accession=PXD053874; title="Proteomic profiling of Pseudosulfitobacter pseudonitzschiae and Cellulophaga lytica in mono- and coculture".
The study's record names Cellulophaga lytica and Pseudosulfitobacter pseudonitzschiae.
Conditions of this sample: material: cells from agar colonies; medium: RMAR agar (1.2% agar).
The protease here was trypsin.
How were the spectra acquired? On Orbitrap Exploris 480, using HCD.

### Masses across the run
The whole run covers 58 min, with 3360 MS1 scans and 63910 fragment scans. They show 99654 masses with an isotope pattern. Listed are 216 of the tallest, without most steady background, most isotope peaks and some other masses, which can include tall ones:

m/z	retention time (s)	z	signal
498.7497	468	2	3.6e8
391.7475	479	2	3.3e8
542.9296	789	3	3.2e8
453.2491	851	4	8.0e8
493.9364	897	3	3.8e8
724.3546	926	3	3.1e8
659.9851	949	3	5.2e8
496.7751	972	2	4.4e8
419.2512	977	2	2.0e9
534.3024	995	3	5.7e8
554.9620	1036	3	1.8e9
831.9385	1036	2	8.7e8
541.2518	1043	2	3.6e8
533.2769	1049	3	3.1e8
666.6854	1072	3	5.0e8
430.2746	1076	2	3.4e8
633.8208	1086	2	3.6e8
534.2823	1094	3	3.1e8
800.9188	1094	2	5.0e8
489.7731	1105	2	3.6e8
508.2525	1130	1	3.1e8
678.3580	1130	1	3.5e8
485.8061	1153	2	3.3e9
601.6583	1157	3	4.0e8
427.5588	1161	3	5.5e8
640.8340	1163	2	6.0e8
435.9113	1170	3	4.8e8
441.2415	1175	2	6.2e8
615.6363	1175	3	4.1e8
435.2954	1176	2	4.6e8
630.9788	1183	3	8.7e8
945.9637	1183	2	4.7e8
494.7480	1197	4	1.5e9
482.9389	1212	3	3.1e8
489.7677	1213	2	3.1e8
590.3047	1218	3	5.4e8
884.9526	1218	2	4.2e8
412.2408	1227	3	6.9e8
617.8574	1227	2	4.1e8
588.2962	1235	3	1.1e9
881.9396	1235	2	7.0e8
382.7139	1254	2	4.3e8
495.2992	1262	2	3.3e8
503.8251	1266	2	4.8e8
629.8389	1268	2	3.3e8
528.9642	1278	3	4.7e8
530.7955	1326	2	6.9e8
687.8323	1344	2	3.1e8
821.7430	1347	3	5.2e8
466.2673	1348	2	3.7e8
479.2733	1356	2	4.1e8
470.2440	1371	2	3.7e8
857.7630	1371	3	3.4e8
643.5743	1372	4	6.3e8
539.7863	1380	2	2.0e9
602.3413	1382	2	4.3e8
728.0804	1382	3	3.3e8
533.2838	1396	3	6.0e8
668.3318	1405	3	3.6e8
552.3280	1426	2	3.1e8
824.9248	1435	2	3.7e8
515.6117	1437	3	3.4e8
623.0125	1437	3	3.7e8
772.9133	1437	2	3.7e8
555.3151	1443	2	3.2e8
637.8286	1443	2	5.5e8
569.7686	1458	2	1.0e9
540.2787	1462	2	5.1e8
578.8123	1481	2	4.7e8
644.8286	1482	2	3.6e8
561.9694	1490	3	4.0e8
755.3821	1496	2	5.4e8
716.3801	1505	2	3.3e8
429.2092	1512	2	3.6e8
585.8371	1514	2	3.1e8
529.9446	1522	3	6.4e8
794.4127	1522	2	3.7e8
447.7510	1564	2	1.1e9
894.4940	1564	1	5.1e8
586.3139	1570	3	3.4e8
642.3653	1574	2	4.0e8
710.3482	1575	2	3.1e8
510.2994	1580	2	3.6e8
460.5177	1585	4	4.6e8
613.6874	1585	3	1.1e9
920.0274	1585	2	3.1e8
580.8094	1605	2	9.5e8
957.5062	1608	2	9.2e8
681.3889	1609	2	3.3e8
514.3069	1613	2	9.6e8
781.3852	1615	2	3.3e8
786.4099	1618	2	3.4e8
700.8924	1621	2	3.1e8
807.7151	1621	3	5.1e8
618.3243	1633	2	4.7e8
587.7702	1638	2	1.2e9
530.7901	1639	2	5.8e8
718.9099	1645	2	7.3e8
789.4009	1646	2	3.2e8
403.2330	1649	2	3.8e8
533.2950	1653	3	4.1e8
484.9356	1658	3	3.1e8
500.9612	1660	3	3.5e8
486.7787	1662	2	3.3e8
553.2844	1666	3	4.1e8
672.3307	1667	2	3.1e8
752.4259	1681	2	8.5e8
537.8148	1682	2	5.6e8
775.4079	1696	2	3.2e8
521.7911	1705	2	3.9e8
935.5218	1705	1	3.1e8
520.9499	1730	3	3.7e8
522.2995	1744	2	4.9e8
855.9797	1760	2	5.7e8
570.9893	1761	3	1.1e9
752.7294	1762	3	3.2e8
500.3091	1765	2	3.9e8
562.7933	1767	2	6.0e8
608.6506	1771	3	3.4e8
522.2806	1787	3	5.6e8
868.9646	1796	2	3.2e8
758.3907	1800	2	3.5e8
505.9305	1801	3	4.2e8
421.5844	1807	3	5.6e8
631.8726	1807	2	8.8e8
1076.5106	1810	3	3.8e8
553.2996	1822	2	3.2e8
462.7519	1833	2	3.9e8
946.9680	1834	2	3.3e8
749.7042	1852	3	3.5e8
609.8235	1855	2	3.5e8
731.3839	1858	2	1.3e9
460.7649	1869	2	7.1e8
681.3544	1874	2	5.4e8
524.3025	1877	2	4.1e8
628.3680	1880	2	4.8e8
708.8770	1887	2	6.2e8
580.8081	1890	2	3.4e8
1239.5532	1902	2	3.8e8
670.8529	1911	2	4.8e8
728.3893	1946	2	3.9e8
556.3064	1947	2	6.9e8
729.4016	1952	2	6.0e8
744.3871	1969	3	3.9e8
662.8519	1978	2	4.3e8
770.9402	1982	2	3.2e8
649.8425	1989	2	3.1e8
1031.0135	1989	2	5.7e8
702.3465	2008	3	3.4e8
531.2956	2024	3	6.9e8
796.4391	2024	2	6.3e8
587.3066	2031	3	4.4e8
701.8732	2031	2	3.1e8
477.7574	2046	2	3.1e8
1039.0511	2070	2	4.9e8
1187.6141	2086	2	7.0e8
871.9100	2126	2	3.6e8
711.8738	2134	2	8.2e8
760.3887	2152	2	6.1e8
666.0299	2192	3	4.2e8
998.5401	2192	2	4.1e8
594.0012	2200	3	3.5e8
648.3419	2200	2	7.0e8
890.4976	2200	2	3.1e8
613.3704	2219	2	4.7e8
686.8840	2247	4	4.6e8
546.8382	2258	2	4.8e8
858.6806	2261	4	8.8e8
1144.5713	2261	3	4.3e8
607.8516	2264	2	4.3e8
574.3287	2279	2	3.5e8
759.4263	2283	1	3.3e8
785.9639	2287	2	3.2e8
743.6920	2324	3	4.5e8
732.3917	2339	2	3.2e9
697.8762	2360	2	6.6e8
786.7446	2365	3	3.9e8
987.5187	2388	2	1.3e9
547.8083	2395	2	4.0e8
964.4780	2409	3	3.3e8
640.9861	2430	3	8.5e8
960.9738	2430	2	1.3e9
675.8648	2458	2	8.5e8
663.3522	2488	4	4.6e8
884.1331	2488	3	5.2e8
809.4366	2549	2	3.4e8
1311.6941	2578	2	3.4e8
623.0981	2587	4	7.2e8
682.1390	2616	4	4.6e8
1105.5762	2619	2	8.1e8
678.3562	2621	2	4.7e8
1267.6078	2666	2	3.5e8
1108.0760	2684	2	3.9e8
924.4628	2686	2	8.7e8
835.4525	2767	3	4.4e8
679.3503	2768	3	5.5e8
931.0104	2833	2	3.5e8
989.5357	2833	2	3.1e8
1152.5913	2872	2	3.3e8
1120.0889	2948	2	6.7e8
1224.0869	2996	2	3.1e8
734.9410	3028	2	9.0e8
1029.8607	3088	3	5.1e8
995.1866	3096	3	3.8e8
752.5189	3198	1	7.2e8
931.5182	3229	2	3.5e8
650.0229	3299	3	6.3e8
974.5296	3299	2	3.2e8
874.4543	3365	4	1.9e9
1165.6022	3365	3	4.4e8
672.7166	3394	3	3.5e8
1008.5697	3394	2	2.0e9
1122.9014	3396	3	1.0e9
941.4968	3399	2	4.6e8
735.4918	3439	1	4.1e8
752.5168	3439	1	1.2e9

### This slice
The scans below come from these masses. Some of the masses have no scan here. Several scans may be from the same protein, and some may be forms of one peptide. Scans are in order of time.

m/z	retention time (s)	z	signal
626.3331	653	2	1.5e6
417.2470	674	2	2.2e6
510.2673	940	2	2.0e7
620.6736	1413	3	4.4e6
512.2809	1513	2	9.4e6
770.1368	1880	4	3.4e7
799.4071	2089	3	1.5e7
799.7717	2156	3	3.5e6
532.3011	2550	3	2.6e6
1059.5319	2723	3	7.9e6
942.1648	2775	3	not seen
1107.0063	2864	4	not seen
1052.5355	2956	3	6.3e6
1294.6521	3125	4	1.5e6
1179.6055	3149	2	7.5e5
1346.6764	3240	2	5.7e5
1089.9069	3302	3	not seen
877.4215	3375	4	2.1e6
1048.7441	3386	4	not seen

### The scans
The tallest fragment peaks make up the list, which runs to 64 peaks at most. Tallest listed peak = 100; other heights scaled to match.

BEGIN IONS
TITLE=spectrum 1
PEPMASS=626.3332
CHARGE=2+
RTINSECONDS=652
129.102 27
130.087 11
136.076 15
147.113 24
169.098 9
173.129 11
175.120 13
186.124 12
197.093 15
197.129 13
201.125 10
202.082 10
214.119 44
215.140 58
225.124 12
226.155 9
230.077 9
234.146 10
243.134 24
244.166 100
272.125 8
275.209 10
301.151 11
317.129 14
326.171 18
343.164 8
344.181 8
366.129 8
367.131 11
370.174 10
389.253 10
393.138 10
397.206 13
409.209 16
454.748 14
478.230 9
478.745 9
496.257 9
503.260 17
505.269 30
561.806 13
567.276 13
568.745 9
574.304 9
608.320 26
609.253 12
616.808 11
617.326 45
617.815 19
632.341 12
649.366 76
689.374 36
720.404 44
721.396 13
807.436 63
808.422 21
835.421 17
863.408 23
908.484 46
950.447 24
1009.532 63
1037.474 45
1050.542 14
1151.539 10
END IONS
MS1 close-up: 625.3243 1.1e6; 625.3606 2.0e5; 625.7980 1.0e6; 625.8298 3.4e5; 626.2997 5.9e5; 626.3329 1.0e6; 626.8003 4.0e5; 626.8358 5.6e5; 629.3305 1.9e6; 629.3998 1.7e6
Proposed peptide: no peptide assigned

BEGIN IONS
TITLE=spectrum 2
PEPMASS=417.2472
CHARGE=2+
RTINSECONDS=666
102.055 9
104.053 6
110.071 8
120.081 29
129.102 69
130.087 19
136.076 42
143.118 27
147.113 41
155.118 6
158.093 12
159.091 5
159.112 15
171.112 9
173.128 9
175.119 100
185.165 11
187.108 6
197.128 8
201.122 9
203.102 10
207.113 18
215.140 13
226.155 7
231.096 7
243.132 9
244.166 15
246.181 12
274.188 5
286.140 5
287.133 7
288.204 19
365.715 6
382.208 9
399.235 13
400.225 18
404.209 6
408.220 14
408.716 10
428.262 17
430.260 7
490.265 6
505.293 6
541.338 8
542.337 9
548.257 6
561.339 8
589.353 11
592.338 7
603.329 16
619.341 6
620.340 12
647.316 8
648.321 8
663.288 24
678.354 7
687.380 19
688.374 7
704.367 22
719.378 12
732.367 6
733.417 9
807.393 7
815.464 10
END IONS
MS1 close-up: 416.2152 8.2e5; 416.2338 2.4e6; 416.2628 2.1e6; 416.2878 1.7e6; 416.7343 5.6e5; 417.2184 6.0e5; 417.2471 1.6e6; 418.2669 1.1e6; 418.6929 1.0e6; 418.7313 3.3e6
Proposed peptide: unidentified

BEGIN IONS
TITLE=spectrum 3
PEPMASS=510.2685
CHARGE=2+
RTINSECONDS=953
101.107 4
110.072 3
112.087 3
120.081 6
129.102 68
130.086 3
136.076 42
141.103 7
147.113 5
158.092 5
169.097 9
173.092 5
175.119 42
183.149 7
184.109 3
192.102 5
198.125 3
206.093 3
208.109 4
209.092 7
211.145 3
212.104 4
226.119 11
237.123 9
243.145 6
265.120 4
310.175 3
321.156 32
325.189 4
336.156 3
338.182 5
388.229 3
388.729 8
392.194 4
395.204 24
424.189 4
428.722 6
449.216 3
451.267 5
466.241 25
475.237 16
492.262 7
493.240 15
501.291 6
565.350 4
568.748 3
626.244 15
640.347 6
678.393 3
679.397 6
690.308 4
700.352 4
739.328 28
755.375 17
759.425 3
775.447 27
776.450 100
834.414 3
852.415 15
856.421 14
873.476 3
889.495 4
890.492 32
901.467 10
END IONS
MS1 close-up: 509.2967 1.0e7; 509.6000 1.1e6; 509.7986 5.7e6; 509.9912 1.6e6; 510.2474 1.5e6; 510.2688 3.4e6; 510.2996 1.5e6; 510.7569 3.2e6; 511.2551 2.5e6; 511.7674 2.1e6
Proposed peptide: unidentified

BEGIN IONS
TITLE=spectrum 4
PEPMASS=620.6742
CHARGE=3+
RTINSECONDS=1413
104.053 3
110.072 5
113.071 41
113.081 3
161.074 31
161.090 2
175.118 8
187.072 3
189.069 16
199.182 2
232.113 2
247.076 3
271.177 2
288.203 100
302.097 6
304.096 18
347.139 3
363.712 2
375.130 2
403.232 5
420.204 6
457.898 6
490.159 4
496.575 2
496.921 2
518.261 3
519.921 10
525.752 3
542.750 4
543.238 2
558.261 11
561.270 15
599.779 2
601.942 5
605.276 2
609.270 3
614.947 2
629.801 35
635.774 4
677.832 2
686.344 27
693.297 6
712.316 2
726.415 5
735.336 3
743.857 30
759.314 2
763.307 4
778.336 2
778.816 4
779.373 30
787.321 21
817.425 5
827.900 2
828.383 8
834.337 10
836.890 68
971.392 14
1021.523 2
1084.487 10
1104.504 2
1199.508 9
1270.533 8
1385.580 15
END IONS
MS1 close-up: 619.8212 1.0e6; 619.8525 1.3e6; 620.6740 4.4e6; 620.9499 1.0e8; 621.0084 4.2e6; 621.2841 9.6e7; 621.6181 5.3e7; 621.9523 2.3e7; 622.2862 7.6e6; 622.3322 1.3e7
Proposed peptide: no peptide assigned

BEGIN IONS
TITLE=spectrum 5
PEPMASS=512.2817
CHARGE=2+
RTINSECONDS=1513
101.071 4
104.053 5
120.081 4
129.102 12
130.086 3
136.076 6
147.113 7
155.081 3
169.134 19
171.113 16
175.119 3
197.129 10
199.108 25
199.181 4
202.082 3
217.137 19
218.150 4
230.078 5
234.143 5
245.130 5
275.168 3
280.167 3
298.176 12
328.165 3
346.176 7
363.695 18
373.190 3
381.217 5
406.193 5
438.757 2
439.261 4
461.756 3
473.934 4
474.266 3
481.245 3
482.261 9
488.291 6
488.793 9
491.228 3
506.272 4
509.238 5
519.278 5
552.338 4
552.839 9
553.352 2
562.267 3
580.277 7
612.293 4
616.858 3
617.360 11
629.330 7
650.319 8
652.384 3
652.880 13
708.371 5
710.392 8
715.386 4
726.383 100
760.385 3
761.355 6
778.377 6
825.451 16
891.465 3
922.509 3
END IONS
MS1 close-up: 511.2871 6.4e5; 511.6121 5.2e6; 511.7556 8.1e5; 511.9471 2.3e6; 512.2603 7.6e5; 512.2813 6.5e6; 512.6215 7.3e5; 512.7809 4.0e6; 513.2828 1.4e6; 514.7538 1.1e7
Proposed peptide: TPVPFTYAK (very high)
Protein: Hexapeptide repeat-containing protein acetyltransferase (Celly_2626, F0R9U8)
Interpreted peaks:
  120.081 immonium F
  129.102 y1-H2O
  130.086 y1-NH3
  136.076 immonium Y
  147.113 y1
  169.134 internal PV-CO
  171.113 a2
  197.129 internal PV
  199.108 b2
  218.150 y2
  245.130 internal PF
  280.167 b3-H2O
  298.176 b3
  328.165 internal PFT-H2O
  346.176 internal PFT
  363.695 y6^2
  381.217 y3
  461.756 y8^2
  482.261 y4
  509.238 internal PFTY
  580.277 internal PFTYA
  629.330 y5
  708.371 y6-H2O
  726.383 y6
  825.451 y7
  922.509 y8

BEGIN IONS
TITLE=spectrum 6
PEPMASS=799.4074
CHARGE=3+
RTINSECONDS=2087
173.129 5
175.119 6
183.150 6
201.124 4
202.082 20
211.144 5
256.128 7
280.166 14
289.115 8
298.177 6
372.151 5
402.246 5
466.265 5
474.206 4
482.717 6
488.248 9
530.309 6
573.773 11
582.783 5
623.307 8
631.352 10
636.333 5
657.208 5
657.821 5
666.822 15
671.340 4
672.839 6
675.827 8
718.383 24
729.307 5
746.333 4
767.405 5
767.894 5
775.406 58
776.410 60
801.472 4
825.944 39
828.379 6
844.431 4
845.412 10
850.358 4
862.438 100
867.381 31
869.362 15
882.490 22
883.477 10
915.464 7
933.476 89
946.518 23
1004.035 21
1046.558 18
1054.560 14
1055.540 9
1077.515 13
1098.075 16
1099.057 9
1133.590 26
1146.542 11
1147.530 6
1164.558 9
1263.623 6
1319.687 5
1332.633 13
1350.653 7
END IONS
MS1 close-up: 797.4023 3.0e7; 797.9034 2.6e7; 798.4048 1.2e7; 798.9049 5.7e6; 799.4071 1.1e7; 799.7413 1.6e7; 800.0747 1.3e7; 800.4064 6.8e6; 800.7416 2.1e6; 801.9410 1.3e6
Proposed peptide: unassigned

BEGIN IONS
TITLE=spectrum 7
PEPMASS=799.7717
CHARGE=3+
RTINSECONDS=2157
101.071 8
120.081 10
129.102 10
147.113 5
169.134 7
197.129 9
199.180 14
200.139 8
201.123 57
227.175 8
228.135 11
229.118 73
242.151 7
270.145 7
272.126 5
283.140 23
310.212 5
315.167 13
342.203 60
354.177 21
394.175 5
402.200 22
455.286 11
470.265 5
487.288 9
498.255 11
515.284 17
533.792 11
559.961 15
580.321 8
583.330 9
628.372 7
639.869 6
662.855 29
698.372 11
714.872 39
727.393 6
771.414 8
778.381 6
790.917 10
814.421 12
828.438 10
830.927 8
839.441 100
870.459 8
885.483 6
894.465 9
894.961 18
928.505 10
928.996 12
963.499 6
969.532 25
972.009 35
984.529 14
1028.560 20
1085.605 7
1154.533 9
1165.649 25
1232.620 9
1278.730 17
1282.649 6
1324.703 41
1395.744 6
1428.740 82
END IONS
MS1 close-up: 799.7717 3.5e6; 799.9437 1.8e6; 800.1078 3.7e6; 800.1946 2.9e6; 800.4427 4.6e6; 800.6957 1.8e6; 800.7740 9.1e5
Proposed peptide: DLLLSSINIPVSDSYYDKVKK (high)
Protein: Two component transcriptional regulator, LytTR family (Celly_2849, F0RBL6)
Interpreted peaks:
  129.102 y1-H2O
  147.113 y1
  169.134 internal PV-CO
  197.129 internal PV
  199.180 internal LL-CO
  200.139 internal IN-CO
  201.123 a2
  227.175 internal LL
  228.135 internal IN
  229.118 b2
  310.212 internal IPV
  315.167 internal SIN
  342.203 b3
  402.200 internal SSIN
  455.286 b4
  714.872 y12^2
  771.414 y13^2
  828.438 y14^2
  963.499 y17-NH3^2
  972.009 y17^2
  1028.560 y18^2
  1232.620 y10
  1428.740 y12

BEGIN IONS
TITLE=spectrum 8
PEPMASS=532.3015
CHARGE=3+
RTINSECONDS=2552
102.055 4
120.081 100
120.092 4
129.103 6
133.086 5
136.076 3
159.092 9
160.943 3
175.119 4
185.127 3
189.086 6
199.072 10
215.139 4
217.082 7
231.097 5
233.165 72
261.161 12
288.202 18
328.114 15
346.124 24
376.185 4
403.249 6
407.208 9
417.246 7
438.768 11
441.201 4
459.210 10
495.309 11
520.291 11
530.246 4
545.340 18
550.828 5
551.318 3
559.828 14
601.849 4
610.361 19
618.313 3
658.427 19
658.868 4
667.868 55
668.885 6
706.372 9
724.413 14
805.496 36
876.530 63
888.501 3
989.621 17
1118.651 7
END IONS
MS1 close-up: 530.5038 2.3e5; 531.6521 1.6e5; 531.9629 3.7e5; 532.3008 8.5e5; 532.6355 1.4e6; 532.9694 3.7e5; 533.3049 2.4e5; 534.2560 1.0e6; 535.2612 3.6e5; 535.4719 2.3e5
Proposed peptide: FLDTEIAFLKEIR (very high)
Protein: Hexapeptide repeat-containing protein acetyltransferase (Celly_2626, F0R9U8)
Interpreted peaks:
  102.055 immonium E
  120.081 immonium F
  175.119 y1
  185.127 internal IA
  189.086 internal DT-CO
  199.072 internal DT-H2O
  217.082 internal DT
  231.097 internal TE
  233.165 a2
  261.161 b2
  288.202 y2
  328.114 internal DTE-H2O
  346.124 internal DTE
  376.185 b3
  403.249 y6^2
  417.246 y3
  438.768 y7^2
  459.210 internal LDTE
  495.309 y8^2
  545.340 y4
  550.828 y9-H2O^2
  551.318 y9-NH3^2
  559.828 y9^2
  601.849 y10-NH3^2
  610.361 y10^2
  658.427 y5
  658.868 y11-H2O^2
  667.868 y11^2
  724.413 y12^2
  805.496 y6
  876.530 y7
  989.621 y8
  1118.651 y9

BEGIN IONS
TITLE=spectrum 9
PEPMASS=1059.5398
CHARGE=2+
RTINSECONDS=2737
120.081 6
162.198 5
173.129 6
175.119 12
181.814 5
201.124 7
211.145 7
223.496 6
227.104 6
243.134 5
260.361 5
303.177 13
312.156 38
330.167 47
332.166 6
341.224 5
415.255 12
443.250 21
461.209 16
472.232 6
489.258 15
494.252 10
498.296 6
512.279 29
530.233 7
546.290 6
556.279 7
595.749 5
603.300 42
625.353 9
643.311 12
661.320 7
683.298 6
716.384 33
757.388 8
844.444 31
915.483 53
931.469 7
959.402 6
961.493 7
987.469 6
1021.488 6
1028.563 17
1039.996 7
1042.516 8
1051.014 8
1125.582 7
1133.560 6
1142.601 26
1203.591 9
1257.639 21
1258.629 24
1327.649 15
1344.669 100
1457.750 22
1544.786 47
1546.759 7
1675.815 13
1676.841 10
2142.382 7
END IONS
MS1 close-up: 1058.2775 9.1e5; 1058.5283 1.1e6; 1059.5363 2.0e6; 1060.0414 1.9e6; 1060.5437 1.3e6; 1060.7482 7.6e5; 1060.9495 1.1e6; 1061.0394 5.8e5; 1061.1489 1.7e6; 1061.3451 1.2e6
Proposed peptide: no reliable match

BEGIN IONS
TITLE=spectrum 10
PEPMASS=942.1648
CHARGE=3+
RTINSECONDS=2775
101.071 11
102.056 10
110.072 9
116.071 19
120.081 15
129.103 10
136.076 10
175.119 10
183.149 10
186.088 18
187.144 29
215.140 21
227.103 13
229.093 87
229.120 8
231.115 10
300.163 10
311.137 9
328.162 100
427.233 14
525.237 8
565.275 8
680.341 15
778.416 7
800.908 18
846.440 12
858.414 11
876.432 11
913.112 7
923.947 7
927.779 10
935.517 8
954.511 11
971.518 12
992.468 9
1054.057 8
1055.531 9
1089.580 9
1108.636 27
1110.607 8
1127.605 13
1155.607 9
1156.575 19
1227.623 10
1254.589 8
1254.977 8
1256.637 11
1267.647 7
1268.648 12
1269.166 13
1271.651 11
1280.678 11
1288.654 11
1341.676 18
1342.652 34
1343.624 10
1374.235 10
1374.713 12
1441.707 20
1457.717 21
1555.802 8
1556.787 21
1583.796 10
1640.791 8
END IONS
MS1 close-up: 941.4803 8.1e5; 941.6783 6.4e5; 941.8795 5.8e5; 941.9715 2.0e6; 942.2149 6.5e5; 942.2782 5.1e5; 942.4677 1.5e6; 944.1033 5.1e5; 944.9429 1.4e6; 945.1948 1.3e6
Proposed peptide: none found

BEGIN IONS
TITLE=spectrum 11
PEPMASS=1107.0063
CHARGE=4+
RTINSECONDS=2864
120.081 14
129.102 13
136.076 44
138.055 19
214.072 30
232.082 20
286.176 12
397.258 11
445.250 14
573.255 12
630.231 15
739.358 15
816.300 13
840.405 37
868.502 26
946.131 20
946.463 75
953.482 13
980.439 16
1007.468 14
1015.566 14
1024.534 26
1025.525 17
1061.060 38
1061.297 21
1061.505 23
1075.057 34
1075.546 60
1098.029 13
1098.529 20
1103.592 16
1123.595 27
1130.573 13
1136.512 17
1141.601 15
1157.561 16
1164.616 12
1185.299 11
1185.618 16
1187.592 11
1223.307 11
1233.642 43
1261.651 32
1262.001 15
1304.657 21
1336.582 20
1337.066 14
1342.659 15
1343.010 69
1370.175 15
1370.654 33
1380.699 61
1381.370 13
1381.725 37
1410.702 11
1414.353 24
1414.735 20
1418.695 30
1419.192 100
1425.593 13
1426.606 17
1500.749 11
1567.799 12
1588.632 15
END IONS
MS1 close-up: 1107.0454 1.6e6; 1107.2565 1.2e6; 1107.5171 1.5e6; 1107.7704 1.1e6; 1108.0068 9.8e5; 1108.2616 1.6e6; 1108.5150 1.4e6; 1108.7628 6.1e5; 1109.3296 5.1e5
Proposed peptide: unassigned

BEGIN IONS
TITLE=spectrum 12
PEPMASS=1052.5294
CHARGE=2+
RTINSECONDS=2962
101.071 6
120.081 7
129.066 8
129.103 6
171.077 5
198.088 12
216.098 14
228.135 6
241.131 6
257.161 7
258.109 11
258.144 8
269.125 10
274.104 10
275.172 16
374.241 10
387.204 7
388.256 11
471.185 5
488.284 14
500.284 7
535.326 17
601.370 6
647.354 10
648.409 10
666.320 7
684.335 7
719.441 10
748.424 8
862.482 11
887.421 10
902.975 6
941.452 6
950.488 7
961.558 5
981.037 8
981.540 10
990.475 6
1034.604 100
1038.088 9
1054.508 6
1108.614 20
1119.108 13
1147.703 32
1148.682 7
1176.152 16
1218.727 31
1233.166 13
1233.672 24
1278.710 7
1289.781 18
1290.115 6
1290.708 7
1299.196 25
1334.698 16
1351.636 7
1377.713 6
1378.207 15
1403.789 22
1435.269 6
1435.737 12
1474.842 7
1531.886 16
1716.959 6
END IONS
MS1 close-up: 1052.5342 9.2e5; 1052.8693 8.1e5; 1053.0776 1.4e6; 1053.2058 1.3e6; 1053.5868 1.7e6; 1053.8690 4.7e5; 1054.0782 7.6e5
Proposed peptide: unidentified

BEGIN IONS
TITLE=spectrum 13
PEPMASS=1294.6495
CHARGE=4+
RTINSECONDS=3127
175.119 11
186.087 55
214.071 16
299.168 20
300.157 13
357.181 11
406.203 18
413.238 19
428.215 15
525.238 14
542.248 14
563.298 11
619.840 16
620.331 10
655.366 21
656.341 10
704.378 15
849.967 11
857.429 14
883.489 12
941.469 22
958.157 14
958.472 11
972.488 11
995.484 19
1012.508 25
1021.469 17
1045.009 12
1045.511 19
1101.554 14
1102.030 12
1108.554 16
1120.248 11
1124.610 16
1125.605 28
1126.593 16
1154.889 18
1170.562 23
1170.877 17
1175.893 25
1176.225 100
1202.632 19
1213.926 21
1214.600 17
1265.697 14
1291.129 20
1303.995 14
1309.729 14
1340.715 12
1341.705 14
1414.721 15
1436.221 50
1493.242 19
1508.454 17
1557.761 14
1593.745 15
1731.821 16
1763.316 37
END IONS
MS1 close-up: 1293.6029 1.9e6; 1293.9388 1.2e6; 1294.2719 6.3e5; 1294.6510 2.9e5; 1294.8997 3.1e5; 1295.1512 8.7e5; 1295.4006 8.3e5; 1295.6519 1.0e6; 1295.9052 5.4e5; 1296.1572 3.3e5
Proposed peptide: unknown

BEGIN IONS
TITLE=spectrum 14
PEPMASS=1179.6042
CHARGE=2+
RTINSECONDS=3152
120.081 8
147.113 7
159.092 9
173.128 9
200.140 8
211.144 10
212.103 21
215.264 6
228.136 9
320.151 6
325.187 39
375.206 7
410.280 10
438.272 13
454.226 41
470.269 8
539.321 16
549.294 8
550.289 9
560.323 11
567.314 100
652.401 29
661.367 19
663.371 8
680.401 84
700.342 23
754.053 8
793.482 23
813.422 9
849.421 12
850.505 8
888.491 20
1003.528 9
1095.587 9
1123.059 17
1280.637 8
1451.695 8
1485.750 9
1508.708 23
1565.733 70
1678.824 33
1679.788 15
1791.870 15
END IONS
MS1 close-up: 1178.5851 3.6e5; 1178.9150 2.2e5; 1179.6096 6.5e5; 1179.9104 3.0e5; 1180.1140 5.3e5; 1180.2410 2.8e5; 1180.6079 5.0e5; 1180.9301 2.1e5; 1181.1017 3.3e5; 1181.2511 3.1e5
Proposed peptide: no peptide assigned

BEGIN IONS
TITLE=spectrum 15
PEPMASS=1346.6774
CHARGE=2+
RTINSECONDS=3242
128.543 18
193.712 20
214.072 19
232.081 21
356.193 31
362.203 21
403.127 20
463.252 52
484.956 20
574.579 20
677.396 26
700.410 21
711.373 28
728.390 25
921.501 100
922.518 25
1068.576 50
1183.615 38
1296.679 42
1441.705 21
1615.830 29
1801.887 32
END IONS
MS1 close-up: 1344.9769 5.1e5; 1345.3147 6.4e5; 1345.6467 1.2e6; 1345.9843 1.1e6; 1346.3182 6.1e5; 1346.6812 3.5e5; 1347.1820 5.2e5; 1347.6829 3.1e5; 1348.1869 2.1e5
Proposed peptide: VSNLSNLYSVDGFIDFPFTITNTK (high)
Protein: Lipoprotein (Celly_1108, F0RFI9)
Interpreted peaks:
  362.203 y3
  463.252 y4
  677.396 y6
  711.373 b7-NH3
  728.390 b7
  921.501 y8
  1068.576 y9
  1183.615 y10
  1296.679 y11
  1615.830 y14
  1801.887 y16

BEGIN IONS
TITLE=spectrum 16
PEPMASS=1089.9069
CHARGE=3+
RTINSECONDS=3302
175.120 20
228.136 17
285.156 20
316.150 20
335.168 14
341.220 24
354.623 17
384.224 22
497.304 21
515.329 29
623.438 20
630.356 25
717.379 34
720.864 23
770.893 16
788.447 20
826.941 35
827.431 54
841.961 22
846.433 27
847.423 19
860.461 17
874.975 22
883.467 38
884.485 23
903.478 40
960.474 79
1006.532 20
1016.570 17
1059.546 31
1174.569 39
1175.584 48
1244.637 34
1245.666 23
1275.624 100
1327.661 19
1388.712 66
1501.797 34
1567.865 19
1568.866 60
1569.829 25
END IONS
Proposed peptide: no peptide assigned

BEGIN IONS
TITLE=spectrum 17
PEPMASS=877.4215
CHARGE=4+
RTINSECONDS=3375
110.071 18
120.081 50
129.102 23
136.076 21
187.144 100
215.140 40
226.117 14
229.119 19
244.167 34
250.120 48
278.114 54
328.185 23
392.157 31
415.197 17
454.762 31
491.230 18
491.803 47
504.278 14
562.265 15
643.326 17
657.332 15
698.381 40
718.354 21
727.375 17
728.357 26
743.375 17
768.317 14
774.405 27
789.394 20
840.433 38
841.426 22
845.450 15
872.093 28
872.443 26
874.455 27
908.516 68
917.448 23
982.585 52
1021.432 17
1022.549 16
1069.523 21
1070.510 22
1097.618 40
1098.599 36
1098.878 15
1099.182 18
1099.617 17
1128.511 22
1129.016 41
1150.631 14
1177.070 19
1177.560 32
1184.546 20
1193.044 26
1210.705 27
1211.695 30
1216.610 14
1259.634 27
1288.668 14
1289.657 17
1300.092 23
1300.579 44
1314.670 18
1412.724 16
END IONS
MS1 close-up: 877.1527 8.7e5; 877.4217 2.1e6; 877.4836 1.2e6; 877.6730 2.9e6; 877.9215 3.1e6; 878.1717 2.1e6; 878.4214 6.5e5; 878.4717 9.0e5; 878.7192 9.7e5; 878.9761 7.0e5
Proposed peptide: not identified

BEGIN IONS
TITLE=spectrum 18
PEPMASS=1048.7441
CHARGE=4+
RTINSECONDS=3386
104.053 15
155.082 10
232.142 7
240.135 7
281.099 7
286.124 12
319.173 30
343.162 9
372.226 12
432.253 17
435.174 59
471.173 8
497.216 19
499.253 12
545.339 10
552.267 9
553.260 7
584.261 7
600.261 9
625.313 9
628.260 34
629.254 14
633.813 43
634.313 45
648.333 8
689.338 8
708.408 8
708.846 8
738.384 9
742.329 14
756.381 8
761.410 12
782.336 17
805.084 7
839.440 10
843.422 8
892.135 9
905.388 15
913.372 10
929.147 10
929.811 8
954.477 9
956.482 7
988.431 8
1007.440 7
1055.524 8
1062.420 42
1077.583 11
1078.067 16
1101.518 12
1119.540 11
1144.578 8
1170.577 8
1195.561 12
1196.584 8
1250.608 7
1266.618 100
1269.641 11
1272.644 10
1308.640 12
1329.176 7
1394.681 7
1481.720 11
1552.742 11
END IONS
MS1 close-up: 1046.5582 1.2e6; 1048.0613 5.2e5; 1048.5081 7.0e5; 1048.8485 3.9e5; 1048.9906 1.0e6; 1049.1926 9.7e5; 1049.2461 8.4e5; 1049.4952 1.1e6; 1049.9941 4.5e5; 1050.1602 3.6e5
Proposed peptide: unassigned

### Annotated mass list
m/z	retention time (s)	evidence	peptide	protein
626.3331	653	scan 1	no label	-
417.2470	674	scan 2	no label	-
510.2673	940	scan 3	no label	-
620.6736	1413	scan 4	no label	-
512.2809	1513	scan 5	TPVPFTYAK	Hexapeptide repeat-containing protein acetyltransferase (F0R9U8)
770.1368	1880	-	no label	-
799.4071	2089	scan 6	no label	-
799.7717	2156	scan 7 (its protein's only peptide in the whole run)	DLLLSSINIPVSDSYYDKVKK	Two component transcriptional regulator, LytTR family (F0RBL6) (rests on one peptide)
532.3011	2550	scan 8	FLDTEIAFLKEIR	Hexapeptide repeat-containing protein acetyltransferase (F0R9U8)
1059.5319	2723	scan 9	no label	-
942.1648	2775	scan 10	no label	-
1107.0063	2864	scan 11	no label	-
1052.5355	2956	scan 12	no label	-
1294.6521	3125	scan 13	no label	-
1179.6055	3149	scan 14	no label	-
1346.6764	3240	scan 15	VSNLSNLYSVDGFIDFPFTITNTK	Lipoprotein (F0RFI9)
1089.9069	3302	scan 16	no label	-
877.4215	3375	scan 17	no label	-
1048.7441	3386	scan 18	no label	-

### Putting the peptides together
- Scans 5 and 8: 2 peptides of Hexapeptide repeat-containing protein acetyltransferase (Celly_2626, F0R9U8). These scans cover residues 115-123 and 196-208 of its 237 residues.